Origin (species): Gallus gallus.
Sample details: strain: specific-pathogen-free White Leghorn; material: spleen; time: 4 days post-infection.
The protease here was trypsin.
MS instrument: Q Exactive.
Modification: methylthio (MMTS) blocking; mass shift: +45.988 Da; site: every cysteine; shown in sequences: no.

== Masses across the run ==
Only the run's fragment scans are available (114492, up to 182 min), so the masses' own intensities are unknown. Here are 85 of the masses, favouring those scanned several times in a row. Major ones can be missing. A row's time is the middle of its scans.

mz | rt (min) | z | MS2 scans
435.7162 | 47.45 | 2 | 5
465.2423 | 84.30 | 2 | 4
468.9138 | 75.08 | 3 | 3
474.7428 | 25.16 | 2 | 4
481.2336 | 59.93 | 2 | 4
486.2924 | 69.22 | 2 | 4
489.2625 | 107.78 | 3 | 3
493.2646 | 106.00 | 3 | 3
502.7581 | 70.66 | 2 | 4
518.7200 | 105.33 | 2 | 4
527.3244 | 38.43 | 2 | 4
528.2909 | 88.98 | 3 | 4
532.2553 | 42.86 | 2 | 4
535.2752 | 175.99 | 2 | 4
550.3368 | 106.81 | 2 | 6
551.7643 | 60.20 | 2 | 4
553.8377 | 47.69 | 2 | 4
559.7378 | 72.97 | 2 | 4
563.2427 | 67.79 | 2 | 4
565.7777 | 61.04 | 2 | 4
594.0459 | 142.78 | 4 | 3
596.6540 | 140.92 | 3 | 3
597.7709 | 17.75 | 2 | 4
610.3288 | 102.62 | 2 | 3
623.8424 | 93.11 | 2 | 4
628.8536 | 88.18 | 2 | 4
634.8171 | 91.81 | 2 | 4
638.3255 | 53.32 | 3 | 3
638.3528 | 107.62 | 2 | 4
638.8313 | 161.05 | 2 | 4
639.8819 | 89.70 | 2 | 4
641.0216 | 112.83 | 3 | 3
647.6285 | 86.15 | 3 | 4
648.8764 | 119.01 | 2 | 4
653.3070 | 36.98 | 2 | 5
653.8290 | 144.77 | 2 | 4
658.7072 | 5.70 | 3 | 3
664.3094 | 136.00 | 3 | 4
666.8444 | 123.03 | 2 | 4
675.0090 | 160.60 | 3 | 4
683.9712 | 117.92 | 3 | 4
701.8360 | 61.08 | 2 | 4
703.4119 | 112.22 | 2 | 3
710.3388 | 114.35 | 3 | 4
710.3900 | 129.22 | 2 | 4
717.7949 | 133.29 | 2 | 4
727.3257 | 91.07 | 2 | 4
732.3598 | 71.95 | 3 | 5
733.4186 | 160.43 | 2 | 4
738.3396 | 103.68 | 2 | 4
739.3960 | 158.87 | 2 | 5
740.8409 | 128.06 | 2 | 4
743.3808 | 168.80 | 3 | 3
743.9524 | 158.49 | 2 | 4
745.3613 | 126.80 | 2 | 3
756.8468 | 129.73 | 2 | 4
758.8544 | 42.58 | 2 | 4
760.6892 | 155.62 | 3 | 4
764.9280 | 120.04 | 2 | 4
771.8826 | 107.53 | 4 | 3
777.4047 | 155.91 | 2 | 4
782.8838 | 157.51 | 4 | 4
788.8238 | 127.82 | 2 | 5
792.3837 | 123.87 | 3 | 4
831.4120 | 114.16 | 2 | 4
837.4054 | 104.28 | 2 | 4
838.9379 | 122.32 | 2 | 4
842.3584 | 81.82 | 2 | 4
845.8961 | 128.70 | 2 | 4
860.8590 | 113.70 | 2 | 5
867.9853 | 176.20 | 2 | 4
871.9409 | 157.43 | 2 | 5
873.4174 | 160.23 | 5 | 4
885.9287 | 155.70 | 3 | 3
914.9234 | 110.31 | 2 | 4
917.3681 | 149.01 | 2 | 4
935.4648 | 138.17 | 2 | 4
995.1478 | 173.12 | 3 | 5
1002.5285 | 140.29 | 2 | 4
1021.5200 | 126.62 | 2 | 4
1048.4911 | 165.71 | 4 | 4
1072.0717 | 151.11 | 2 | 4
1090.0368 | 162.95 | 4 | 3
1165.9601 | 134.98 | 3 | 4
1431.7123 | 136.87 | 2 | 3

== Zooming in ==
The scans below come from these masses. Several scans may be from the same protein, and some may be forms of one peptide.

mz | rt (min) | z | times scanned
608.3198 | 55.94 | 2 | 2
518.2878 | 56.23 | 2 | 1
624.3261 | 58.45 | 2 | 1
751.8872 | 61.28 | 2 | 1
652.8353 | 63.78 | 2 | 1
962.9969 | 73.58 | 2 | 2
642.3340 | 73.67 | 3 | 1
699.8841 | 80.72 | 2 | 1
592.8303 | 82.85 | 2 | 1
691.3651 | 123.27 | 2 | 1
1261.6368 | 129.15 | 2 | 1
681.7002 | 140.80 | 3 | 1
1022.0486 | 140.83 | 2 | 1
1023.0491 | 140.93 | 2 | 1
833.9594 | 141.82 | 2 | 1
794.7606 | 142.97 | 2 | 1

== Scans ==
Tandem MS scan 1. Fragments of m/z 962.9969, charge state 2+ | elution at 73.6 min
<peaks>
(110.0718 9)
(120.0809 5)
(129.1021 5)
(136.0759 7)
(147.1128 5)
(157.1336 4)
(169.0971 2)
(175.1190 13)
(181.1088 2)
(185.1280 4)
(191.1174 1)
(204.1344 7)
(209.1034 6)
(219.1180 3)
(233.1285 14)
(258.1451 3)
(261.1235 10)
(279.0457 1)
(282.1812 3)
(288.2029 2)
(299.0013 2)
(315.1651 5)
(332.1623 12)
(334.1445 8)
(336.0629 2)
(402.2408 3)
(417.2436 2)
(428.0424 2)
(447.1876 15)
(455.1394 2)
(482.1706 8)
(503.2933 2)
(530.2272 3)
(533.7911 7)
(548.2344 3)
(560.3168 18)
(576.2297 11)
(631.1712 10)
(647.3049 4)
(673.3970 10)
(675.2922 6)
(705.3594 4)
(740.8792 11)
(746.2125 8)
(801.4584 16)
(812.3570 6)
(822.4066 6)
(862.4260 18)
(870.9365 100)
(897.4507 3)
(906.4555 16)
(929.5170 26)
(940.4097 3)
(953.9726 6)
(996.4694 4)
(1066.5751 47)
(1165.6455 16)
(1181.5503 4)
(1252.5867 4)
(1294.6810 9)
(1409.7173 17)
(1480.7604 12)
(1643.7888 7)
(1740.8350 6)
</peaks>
Peak assignments: 175.1190 y1 +R, 288.2029 y2 +I, 402.2408 y3 +N, 503.2933 y4 +T, 560.3168 y5 +G, 673.3970 y6 +I, 801.4584 y7 +Q, 929.5170 y8 +Q, 1066.5751 y9 +H, 533.7911 y9++, 1165.6455 y10 +V, 1294.6810 y11 +E, 1409.7173 y12 +D, 705.3594 y12++, 1480.7604 y13 +A, 740.8792 y13++, 822.4066 y14++ +Y, 870.9365 y15++ +P, 906.4555 y16++ +A, 185.1280 b2 +LA, 282.1812 b3 +P, 996.4694 b9, 1252.5867 b11 +QQ, 862.4260 y15-NH3++, 897.4507 y16-H2O++, 157.1336 a2, 169.0971 int AP, 233.1285 int PY-CO, 261.1235 int PY, 332.1623 int APY, 447.1876 int PYAD, 576.2297 int PYADE, 110.0718 immonium H, 136.0759 immonium Y
Peptide: LAPYADEVHQQIGTNIR
Reliability: 0.99
From: Apolipoprotein A-IV (apoAIV, O93601)

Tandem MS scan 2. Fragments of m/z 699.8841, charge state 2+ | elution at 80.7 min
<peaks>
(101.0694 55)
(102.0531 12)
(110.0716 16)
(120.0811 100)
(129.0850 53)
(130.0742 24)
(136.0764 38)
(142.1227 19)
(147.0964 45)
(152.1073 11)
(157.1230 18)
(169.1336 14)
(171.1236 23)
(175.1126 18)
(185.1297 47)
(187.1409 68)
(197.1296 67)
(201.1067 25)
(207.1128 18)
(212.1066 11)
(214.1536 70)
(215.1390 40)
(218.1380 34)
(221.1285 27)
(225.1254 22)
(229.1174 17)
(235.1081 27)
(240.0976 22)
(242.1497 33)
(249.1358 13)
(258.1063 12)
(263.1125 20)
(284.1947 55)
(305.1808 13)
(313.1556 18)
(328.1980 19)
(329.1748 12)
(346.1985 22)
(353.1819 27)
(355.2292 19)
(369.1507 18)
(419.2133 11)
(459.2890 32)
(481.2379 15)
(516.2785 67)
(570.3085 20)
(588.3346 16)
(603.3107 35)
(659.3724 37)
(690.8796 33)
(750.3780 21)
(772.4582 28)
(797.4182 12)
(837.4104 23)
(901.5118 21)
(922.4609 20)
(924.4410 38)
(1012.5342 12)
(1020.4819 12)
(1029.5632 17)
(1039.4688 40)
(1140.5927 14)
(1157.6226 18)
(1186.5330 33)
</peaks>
Peak assignments: 459.2890 y4, 588.3346 y5 +E, 659.3724 y6 +A, 772.4582 y7 +L, 901.5118 y8 +E, 1029.5632 y9 +Q, 1157.6226 y10 +Q, 242.1497 b2 +QI, 328.1980 y3-H2O, 1012.5342 y9-NH3, 1140.5927 y10-NH3, 570.3085 y10-H2O++, 225.1254 b2-NH3, 353.1819 b3-NH3, 481.2379 b4-NH3, 922.4609 b8-H2O, 101.0694 a1, 214.1536 a2, 690.8796 precursor-H2O++
Peptide: QIQQELAELQAK
Reliability: 0.99
From: Apolipoprotein A-IV (apoAIV, O93601)
Likely co-fragmented peptide: LTFDSSFSPNTGK (2+, m/z 700.84): 215.1390 b2, 305.1808 y3, 516.2785 y5, 603.3107 y6, 750.3780 y7, 837.4104 y8, 924.4410 y9, 1039.4688 y10, 1186.5330 y11

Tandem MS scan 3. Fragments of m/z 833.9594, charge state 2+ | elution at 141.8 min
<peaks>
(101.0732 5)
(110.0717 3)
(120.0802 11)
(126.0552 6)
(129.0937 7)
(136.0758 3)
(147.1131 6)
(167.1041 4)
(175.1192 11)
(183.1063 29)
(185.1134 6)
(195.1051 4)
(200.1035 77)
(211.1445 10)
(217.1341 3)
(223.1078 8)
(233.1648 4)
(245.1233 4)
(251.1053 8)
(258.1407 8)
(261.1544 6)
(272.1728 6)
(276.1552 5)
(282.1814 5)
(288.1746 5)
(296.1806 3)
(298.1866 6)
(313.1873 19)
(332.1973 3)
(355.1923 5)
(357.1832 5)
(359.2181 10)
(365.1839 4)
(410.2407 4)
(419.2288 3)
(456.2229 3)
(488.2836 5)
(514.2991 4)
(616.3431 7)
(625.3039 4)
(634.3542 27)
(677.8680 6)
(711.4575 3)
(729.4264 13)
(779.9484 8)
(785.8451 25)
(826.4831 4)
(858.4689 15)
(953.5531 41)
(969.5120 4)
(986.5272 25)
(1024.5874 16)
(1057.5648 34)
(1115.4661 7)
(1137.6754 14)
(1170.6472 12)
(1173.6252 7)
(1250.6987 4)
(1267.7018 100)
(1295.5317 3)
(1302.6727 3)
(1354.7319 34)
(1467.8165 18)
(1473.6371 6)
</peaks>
Peak assignments: 175.1192 y1 +R, 488.2836 y4 +EAL, 616.3431 y5 +Q, 729.4264 y6 +L, 858.4689 y7 +E, 986.5272 y8 +Q, 1057.5648 y9 +A, 1170.6472 y10 +L, 1267.7018 y11 +P, 634.3542 y11++, 1354.7319 y12 +S, 677.8680 y12++, 1467.8165 y13 +L, 200.1035 b2 +AQ, 313.1873 b3 +L, 211.1445 int PL, 282.1814 int PLA, 410.2407 int PLAQ
Peptide: AQLSPLAQELQEALR
Reliability: 0.99
From: Apolipoprotein A-IV (apoAIV, O93601)

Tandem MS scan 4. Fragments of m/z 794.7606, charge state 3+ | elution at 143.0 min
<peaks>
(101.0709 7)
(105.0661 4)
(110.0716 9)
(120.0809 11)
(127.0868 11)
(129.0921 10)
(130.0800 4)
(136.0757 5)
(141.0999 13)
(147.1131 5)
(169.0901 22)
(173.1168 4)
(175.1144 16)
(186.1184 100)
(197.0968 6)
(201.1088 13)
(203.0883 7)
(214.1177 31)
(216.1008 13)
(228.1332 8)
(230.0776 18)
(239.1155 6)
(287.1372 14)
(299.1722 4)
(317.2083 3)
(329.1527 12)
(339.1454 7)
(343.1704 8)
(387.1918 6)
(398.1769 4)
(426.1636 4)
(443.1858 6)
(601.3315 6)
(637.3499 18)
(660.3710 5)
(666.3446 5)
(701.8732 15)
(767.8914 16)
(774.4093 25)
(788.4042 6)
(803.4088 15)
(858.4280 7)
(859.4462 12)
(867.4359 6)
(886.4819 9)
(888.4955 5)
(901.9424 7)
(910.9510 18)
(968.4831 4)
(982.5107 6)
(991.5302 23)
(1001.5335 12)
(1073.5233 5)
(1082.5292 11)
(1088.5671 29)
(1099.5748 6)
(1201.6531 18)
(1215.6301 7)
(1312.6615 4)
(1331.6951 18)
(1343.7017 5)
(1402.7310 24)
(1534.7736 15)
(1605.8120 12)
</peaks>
Peak assignments: 173.1168 y3++ +GLR, 660.3710 y6 +SVE, 859.4462 y8 +AQ, 1215.6301 y11 +EQV, 1343.7017 y12 +K, 991.5302 y18++, 299.1722 b3 +GQL, 982.5107 y18-H2O++, 101.0709 immonium Q
Peptide: GQLTPLADELKEQVAQSVEGLR via the M+1 peak
Reliability: 0.60
Competing matches: something else 0.40
From: Apolipoprotein A-IV (apoAIV, O93601), if the peptide is right

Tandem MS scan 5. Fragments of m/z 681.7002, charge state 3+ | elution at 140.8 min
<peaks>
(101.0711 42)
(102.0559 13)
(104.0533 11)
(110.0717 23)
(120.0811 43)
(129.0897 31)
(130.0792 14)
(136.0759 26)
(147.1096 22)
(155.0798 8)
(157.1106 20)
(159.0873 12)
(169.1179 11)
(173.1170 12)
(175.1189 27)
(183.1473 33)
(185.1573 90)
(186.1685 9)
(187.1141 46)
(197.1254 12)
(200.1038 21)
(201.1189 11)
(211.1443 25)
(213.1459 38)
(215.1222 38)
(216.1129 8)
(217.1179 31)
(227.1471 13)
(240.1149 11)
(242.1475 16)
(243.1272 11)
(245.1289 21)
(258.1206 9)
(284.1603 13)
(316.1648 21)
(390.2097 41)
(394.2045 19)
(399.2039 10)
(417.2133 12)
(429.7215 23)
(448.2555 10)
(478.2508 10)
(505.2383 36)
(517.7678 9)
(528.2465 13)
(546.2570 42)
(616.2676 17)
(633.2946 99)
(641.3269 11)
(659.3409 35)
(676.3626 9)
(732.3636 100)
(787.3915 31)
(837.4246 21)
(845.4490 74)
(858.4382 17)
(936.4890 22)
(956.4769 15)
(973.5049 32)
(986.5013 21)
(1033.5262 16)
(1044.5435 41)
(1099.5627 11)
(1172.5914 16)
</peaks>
Peak assignments: 175.1189 y1 +R, 390.2097 y3 +SQ, 505.2383 y4 +D, 633.2946 y5 +Q, 732.3636 y6 +V, 845.4490 y7 +L, 973.5049 y8 +Q, 1044.5435 y9 +A, 1172.5914 y10 +Q, 616.2676 y5-NH3, 956.4769 y8-NH3, 478.2508 y8-H2O++, 858.4382 y15-H2O++, 316.1648 int PFA, 417.2133 int PFAT, 546.2570 int PFATE, 659.3409 int PFATEL, 101.0711 immonium Q, 102.0559 immonium E, 120.0811 immonium F
Peptide: LVPFATELQAQLVQDSQR
Reliability: 0.99
From: Apolipoprotein A-IV (apoAIV, O93601)

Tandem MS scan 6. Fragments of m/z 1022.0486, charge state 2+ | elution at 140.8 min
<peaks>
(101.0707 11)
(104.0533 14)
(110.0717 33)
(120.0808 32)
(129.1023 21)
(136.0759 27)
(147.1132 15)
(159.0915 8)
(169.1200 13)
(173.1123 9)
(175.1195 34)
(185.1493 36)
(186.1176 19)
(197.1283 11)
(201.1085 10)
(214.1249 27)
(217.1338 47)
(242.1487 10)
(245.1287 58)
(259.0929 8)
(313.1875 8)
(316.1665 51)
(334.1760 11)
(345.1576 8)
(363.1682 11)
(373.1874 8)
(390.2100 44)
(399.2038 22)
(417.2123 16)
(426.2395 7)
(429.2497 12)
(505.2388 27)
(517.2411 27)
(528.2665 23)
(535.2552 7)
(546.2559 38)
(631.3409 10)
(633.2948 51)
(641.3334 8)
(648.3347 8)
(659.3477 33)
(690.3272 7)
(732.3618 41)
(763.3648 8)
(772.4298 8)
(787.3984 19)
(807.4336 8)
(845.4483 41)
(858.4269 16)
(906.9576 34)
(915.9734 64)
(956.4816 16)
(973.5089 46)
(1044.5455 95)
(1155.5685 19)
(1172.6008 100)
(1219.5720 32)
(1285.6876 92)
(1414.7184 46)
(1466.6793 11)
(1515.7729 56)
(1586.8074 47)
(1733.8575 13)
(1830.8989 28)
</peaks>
The same neutral mass as scan 5, at another charge and at about the same time. Shared peaks include scan 5's y3, y4, y5, y6, y7, y8, y9 and y10.
Peak assignments: 175.1195 y1 +R, 390.2100 y3 +SQ, 505.2388 y4 +D, 633.2948 y5 +Q, 732.3618 y6 +V, 845.4483 y7 +L, 973.5089 y8 +Q, 1044.5455 y9 +A, 1172.6008 y10 +Q, 1285.6876 y11 +L, 1414.7184 y12 +E, 1515.7729 y13 +T, 1586.8074 y14 +A, 1733.8575 y15 +F, 915.9734 y16++ +P, 373.1874 y3-NH3, 956.4816 y8-NH3, 1155.5685 y10-NH3, 858.4269 y15-H2O++, 906.9576 y16-H2O++, 197.1283 int VP, 217.1338 int PF-CO, 242.1487 int LQ, 245.1287 int PF, 313.1875 int LQA, 316.1665 int PFA, 417.2123 int PFAT, 546.2559 int PFATE, 101.0707 immonium Q, 120.0808 immonium F
Peptide: LVPFATELQAQLVQDSQR
Reliability: 0.99
From: Apolipoprotein A-IV (apoAIV, O93601)

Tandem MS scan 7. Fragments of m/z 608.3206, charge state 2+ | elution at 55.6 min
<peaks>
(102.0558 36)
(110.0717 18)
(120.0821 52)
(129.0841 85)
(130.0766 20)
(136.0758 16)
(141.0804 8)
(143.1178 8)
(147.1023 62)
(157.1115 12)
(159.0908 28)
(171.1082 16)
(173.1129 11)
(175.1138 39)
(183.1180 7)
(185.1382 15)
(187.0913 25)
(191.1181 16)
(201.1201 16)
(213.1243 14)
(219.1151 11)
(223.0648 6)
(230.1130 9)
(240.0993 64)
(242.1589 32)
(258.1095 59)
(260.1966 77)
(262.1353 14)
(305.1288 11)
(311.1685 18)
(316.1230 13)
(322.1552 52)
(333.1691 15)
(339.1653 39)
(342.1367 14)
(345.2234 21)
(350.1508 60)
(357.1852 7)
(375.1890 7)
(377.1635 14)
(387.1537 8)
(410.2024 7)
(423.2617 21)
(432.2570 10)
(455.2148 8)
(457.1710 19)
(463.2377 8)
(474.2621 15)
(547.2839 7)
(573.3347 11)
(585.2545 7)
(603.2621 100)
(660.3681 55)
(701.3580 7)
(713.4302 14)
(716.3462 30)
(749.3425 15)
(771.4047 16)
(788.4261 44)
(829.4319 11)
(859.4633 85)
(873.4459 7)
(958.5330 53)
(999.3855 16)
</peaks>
Peak assignments: 345.2234 y3 +GLR, 474.2621 y4 +E, 573.3347 y5 +V, 660.3681 y6 +S, 788.4261 y7 +Q, 859.4633 y8 +A, 958.5330 y9 +V, 258.1095 b2 +EQ, 771.4047 y7-NH3, 240.0993 b2-H2O, 339.1653 b3-H2O, 410.2024 b4-H2O, 102.0558 a1, 230.1130 a2
Peptide: EQVAQSVEGLR
Reliability: 0.99
From: Apolipoprotein A-IV (apoAIV, O93601)
Likely co-fragmented peptide: AGEELLPEDDK (2+, m/z 608.29): 377.1635 y3, 387.1537 b4, 603.2621 y5, 716.3462 y6, 829.4319 y7

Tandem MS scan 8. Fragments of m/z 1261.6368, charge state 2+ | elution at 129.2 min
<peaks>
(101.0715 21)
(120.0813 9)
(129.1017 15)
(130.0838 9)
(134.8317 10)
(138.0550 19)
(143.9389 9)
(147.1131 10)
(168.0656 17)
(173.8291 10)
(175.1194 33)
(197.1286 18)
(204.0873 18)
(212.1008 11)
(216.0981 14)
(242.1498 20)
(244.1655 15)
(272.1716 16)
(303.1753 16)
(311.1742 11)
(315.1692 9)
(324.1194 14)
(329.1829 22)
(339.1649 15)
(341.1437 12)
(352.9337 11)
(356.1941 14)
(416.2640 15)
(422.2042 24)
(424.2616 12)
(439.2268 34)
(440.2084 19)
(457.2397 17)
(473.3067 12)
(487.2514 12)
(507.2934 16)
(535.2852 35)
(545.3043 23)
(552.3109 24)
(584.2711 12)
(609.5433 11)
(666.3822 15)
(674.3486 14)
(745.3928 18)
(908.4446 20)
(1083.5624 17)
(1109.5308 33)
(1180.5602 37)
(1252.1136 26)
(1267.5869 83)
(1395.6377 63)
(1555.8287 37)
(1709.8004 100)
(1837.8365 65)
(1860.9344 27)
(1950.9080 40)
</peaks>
Peak assignments: 175.1194 y1 +R, 303.1753 y2 +Q, 416.2640 y3 +L, 545.3043 y4 +E, 674.3486 y5 +E, 745.3928 y6 +A, 908.4446 y7 +Y, 1109.5308 y9 +NS, 1180.5602 y10 +A, 1267.5869 y11 +S, 1395.6377 y12 +Q, 1709.8004 y15 +SNL, 1837.8365 y16 +Q, 242.1498 b2 +QL, 356.1941 b3 +N, 457.2397 b4 +T, 339.1649 b3-NH3, 439.2268 b4-H2O, 440.2084 b4-NH3, 552.3109 b5-H2O, 666.3822 b6-NH3, 101.0715 a1, 1252.1136 precursor-NH3++, 216.0981 int NT, 311.1742 int LNT-H2O, 329.1829 int LNT
Peptide: QLNTLLQSNLQSANSYAEELQR via the M+2 peak
Reliability: 0.90
Competing matches: QLNTLLQ[+0.9840]SNLQSANSYAEELQR via the M+1 peak 0.05
From: Apolipoprotein A-IV (apoAIV, O93601)

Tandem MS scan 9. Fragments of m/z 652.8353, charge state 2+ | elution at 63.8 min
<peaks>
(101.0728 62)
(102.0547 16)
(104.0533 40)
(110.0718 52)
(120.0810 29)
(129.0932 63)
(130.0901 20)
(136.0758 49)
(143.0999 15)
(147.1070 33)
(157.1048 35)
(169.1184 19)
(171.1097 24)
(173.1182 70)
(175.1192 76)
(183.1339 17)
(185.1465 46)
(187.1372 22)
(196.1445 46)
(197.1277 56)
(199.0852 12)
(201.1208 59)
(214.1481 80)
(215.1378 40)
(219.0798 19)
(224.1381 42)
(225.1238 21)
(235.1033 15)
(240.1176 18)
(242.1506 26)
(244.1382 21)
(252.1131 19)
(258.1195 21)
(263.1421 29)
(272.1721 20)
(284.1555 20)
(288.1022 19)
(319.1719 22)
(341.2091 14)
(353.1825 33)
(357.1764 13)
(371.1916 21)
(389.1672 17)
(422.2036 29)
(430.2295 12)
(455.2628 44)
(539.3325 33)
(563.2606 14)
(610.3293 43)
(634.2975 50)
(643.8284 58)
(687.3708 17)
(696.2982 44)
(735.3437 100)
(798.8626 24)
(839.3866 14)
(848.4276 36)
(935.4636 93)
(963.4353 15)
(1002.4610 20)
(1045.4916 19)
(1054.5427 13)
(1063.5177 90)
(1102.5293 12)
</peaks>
Peak assignments: 175.1192 y1 +R, 563.2606 y4 +QME, 634.2975 y5 +A, 735.3437 y6 +T, 848.4276 y7 +L, 935.4636 y8 +S, 1063.5177 y9 +Q, 242.1506 b2 +QL, 224.1381 b2-H2O, 225.1238 b2-NH3, 353.1825 b3-NH3, 101.0728 a1, 643.8284 precursor-H2O++, 430.2295 int QSLT, 102.0547 immonium E, 104.0533 immonium M
Peptide: QLQSLTAQMER
Reliability: 0.99
From: Apolipoprotein A-IV (apoAIV, O93601)

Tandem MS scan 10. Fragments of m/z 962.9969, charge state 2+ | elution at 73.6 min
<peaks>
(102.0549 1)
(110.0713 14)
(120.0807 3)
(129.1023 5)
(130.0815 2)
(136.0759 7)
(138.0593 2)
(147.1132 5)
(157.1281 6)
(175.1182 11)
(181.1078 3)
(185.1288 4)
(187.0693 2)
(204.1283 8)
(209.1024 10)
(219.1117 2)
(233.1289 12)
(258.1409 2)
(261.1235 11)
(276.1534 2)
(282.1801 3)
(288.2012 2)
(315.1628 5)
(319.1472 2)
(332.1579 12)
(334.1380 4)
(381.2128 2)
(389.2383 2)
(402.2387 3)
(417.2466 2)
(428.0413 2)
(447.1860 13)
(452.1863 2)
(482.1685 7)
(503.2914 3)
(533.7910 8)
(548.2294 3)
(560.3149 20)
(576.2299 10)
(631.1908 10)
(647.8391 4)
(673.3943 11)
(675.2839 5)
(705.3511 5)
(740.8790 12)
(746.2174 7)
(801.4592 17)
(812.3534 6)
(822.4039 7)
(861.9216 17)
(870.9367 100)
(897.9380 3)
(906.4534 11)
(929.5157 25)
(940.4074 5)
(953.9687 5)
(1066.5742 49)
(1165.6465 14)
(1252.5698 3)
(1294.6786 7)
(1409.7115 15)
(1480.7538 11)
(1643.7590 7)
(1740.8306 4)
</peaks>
The same precursor as scan 1 and at about the same time. Recurring here: that scan's y11, y12, y12++, y13, y13++, y14++, y15++ and y16++.
Peak assignments: 175.1182 y1 +R, 288.2012 y2 +I, 402.2387 y3 +N, 503.2914 y4 +T, 560.3149 y5 +G, 673.3943 y6 +I, 801.4592 y7 +Q, 929.5157 y8 +Q, 1066.5742 y9 +H, 533.7910 y9++, 1165.6465 y10 +V, 1294.6786 y11 +E, 647.8391 y11++, 1409.7115 y12 +D, 705.3511 y12++, 1480.7538 y13 +A, 740.8790 y13++, 822.4039 y14++ +Y, 870.9367 y15++ +P, 906.4534 y16++ +A, 185.1288 b2 +LA, 282.1801 b3 +P, 861.9216 y15-H2O++, 897.9380 y16-NH3++, 187.0693 int AD, 233.1289 int PY-CO, 261.1235 int PY, 332.1579 int APY, 447.1860 int PYAD, 576.2299 int PYADE, 102.0549 immonium E, 110.0713 immonium H, 136.0759 immonium Y
Peptide: LAPYADEVHQQIGTNIR
Reliability: 0.99
From: Apolipoprotein A-IV (apoAIV, O93601)

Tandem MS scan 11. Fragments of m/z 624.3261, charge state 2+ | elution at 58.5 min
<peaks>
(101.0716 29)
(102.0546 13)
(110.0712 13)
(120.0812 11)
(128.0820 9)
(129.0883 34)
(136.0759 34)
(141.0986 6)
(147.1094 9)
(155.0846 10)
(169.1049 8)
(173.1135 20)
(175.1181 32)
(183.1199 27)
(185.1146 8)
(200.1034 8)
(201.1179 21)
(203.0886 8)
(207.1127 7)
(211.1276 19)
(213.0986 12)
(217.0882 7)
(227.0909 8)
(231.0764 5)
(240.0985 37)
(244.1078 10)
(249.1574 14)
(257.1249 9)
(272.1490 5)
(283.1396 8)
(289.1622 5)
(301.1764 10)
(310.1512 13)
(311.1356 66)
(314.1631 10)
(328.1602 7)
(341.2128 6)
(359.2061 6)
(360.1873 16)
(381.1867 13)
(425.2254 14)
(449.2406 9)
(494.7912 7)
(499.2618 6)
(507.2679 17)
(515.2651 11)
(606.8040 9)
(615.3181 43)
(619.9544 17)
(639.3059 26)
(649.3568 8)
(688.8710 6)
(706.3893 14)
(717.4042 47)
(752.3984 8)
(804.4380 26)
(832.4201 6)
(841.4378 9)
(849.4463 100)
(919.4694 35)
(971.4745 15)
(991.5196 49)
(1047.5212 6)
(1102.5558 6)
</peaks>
Peak assignments: 175.1181 y1 +R, 639.3059 y5, 752.3984 y6 +I, 849.4463 y7 +P, 425.2254 y7++, 991.5196 y9 +AA, 257.1249 b2 +QQ, 328.1602 b3 +A, 832.4201 y7-NH3, 1102.5558 y10-NH3, 240.0985 b2-NH3, 310.1512 b3-H2O, 311.1356 b3-NH3, 381.1867 b4-H2O, 101.0716 a1, 615.3181 precursor-H2O++, 200.1034 int QA, 102.0546 immonium E, 120.0812 immonium F
Peptide: QQAAPISETFR
Reliability: 0.80
Competing matches: something else 0.20
From: Apolipoprotein A-IV (apoAIV, O93601), if the peptide is right

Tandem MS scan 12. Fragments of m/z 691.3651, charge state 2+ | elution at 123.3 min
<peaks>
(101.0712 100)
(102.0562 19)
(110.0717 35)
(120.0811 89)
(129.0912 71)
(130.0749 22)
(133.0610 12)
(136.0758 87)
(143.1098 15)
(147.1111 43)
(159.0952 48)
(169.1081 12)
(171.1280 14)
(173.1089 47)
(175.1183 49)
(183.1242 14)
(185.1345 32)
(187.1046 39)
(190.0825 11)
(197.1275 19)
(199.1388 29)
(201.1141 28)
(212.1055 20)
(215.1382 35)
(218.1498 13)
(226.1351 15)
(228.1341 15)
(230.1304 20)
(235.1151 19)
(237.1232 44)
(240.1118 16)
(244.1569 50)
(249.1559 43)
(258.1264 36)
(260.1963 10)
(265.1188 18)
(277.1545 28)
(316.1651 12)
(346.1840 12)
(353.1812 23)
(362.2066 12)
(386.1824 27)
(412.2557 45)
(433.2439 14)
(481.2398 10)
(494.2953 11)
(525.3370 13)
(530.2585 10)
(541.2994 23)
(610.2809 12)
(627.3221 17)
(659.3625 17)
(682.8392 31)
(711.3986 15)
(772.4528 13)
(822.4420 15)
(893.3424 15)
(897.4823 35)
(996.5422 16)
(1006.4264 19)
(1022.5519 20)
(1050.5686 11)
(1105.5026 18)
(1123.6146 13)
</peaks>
Peak assignments: 147.1111 y1 +K, 218.1498 y2 +A, 659.3625 y6, 772.4528 y7 +L, 353.1812 b3 +[-17.0265]-QIQ, 481.2398 b4 +Q, 610.2809 b5 +E, 197.1275 a2, 101.0712 immonium Q, 102.0562 immonium E
Peptide: [-17.0265]-QIQQELAELQAK
Reliability: 0.90
From: Apolipoprotein A-IV (apoAIV, O93601)

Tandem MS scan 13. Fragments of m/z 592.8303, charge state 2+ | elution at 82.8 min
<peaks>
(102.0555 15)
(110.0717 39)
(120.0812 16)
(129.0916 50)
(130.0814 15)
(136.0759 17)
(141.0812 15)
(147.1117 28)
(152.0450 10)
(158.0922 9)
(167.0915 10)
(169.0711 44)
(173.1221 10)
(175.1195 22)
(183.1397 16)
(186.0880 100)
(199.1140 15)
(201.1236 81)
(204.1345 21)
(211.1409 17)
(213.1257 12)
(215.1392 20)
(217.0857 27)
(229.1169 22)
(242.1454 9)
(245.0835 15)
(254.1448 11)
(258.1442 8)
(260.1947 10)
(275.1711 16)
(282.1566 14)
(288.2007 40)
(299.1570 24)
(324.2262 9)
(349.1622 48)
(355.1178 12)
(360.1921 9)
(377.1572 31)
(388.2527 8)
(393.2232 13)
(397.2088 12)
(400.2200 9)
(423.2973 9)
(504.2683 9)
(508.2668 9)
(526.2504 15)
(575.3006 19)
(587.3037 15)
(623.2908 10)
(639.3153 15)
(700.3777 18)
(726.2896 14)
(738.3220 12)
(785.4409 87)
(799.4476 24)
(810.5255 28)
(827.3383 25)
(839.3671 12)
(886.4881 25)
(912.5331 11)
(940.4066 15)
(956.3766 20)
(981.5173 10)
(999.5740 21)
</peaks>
Peak assignments: 147.1117 y1 +K, 260.1947 y2 +L, 504.2683 y4 +DE, 575.3006 y5 +A, 785.4409 y7 +PL, 393.2232 y7++, 886.4881 y8 +T, 999.5740 y9 +L, 186.0880 b2 +GQ, 400.2200 b4 +LT, 158.0922 a2, 397.2088 int PLAD, 526.2504 int PLADE, 102.0555 immonium E
Peptide: GQLTPLADELK
Reliability: 0.99
From: Apolipoprotein A-IV (apoAIV, O93601)
Likely co-fragmented peptide: DETTDDFWR (2+, m/z 592.75): 175.1195 y1, 508.2668 y3, 623.2908 y4, 738.3220 y5, 839.3671 y6

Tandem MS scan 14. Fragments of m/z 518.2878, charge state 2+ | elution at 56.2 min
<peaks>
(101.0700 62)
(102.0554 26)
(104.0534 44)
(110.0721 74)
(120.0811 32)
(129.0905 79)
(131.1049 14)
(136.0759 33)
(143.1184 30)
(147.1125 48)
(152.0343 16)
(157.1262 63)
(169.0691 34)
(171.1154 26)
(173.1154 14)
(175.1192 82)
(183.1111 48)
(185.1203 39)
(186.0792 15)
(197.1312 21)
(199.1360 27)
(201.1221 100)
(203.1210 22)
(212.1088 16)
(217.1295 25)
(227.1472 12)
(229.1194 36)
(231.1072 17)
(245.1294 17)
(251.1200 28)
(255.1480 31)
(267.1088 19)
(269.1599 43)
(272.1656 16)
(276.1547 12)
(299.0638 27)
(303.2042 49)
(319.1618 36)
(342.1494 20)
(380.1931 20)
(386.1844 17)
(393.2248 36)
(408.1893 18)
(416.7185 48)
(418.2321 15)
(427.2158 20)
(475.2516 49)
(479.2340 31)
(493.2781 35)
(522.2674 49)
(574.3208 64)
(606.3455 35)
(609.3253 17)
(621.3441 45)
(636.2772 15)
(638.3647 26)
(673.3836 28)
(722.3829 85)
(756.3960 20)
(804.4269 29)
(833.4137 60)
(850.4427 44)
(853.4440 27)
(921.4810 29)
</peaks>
Peak assignments: 175.1192 y1 +R, 393.2248 y3 +AF, 522.2674 y4 +E, 722.3829 y6 +TV, 850.4427 y7 +Q, 921.4810 y8 +A, 833.4137 y7-NH3, 416.7185 y7-H2O++, 101.0700 immonium Q, 102.0554 immonium E, 120.0811 immonium F
Peptide: LAQTVEAFR via the M+1 peak
Reliability: 0.99
From: Apolipoprotein A-IV (apoAIV, O93601)

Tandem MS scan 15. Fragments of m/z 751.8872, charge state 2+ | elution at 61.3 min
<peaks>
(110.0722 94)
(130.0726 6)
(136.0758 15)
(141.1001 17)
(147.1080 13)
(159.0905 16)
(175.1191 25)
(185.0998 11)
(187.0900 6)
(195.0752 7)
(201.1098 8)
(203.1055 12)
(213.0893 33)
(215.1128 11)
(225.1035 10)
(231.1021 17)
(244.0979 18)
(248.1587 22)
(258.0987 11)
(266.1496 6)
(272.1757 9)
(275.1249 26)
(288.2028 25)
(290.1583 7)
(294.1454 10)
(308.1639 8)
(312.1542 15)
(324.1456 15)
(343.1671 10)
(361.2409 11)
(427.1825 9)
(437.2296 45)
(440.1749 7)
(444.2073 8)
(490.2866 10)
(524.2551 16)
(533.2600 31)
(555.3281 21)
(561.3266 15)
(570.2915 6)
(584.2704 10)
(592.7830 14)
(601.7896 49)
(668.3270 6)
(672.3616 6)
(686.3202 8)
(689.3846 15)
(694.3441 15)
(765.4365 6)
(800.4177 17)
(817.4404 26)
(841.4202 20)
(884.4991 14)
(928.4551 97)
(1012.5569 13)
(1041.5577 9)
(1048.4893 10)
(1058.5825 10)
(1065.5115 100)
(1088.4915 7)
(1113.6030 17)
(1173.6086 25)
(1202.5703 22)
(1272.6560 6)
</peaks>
Peak assignments: 248.1587 y2 +TK, 361.2409 y3 +I, 490.2866 y4 +E, 561.3266 y5 +A, 689.3846 y6 +Q, 817.4404 y7 +Q, 1058.5825 y9 +QL, 1173.6086 y10 +D, 1272.6560 y11 +V, 231.1021 b2 +ET, 672.3616 y6-NH3, 800.4177 y7-NH3, 1041.5577 y9-NH3, 213.0893 b2-H2O, 312.1542 b3-H2O, 427.1825 b4-H2O, 668.3270 b6-H2O, 203.1055 a2, 444.2073 int TVDQ
Peptide: ETVDQLQQAEITK
Reliability: 0.99
From: Apolipoprotein A-IV (apoAIV, O93601)
Likely co-fragmented peptide: IWHHSFYNELR (2+, m/z 751.37): 175.1191 y1, 288.2028 y2, 437.2296 b3, 841.4202 y6, 928.4551 y7, 1065.5115 y8, 1202.5703 y9

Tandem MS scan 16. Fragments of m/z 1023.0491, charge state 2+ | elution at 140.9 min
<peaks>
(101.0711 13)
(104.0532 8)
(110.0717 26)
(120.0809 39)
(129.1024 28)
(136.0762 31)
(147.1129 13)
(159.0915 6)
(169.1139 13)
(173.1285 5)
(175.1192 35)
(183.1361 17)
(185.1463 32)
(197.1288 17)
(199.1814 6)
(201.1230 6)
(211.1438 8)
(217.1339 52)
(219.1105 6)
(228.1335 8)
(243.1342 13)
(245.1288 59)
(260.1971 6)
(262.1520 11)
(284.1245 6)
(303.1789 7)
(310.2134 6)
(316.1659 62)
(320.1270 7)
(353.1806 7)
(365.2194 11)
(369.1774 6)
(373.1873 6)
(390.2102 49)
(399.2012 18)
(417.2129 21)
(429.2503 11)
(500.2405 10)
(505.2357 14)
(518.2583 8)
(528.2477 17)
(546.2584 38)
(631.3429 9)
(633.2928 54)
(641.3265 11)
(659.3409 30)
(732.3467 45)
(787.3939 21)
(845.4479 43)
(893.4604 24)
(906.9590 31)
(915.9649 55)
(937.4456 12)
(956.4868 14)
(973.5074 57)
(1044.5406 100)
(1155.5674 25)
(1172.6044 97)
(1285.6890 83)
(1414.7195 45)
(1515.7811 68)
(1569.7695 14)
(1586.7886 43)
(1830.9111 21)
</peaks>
Peak assignments: 175.1192 y1 +R, 303.1789 y2 +Q, 390.2102 y3 +S, 505.2357 y4 +D, 633.2928 y5 +Q, 845.4479 y7 +LV, 973.5074 y8 +Q, 1044.5406 y9 +A, 1172.6044 y10 +Q, 1285.6890 y11 +L, 1414.7195 y12 +E, 1515.7811 y13 +T, 1830.9111 y16 +PFA, 915.9649 y16++, 310.2134 b3 +LVP, 373.1873 y3-NH3, 956.4868 y8-NH3, 1155.5674 y10-NH3, 1569.7695 y14-NH3, 906.9590 y16-H2O++, 197.1288 int VP, 217.1339 int PF-CO, 228.1335 int VQ, 243.1342 int EL, 245.1288 int PF, 316.1659 int PFA, 417.2129 int PFAT, 546.2584 int PFATE, 659.3409 int PFATEL, 101.0711 immonium Q, 120.0809 immonium F
Peptide: LVPFATELQAQLVQDSQR via the M+2 peak
Reliability: 0.99
From: Apolipoprotein A-IV (apoAIV, O93601)

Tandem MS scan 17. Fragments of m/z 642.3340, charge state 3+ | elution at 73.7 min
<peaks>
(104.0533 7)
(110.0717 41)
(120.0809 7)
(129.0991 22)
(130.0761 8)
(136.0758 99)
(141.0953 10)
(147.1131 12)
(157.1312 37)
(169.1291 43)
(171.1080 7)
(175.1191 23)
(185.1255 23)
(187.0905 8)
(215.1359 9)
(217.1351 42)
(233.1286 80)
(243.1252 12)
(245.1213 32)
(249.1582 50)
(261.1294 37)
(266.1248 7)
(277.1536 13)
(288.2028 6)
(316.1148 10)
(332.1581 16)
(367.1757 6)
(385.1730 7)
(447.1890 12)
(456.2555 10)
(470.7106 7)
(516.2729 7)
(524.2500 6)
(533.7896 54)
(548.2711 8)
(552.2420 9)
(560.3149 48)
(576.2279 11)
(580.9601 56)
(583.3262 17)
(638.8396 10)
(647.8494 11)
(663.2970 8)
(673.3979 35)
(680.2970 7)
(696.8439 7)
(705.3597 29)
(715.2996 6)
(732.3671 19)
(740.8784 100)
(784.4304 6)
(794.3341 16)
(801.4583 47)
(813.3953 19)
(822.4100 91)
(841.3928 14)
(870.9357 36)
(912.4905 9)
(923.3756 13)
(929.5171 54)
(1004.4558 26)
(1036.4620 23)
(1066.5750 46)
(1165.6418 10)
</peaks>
Same neutral mass as scan 1, at another charge and at about the same time. The peaks in common include scan 1's y8, y9, y9++, y10, y12++, y13++, y14++ and y15++.
Peak assignments: 175.1191 y1 +R, 288.2028 y2 +I, 560.3149 y5 +GTN, 673.3979 y6 +I, 801.4583 y7 +Q, 929.5171 y8 +Q, 1066.5750 y9 +H, 533.7896 y9++, 1165.6418 y10 +V, 583.3262 y10++, 647.8494 y11++ +E, 705.3597 y12++ +D, 740.8784 y13++ +A, 822.4100 y14++ +Y, 870.9357 y15++ +P, 580.9601 y15+++, 185.1255 b2 +LA, 784.4304 y7-NH3, 912.4905 y8-NH3, 456.2555 y8-H2O++, 638.8396 y11-H2O++, 696.8439 y12-NH3++, 732.3671 y13-NH3++, 157.1312 a2, 266.1248 int HQ, 316.1148 int ADE, 332.1581 int APY, 447.1890 int PYAD, 576.2279 int PYADE, 110.0717 immonium H, 136.0758 immonium Y
Peptide: LAPYADEVHQQIGTNIR
Reliability: 0.99
From: Apolipoprotein A-IV (apoAIV, O93601)
Likely co-fragmented peptide: LMLEMDGTENK (2+, m/z 640.80): 147.1131 y1, 548.2711 y5, 663.2970 y6, 794.3341 y7, 923.3756 y8, 1036.4620 y9

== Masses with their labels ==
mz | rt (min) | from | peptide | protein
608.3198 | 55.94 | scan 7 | EQVAQSVEGLR | apoAIV
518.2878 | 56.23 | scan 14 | LAQTVEAFR via the M+1 peak | apoAIV
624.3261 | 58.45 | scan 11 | QQAAPISETFR (uncertain) | apoAIV, if the peptide is right
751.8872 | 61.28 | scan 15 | ETVDQLQQAEITK | apoAIV
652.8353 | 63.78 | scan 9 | QLQSLTAQMER | apoAIV
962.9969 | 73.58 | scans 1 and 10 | LAPYADEVHQQIGTNIR | apoAIV
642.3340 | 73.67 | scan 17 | LAPYADEVHQQIGTNIR | apoAIV
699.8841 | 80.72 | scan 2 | QIQQELAELQAK | apoAIV
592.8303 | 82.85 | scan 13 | GQLTPLADELK | apoAIV
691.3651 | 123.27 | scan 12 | [-17.0265]-QIQQELAELQAK | apoAIV
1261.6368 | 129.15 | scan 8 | QLNTLLQSNLQSANSYAEELQR via the M+2 peak | apoAIV
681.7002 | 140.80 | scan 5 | LVPFATELQAQLVQDSQR | apoAIV
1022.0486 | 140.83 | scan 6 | LVPFATELQAQLVQDSQR | apoAIV
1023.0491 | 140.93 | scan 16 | LVPFATELQAQLVQDSQR via the M+2 peak | apoAIV
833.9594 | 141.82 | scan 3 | AQLSPLAQELQEALR | apoAIV
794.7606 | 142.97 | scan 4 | GQLTPLADELKEQVAQSVEGLR via the M+1 peak (uncertain) | apoAIV, if the peptide is right

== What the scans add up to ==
- Scans 1, 2, 3, 5, 6, 7, 8, 9, 10, 12, 13, 14, 15, 16 and 17: 10 peptides of Apolipoprotein A-IV (apoAIV, O93601). These scans cover residues 43-77, 79-96, 100-128, 198-219, 236-246, 264-278 and 299-307 of its 366 residues. Scans 4 and 11 may belong here too.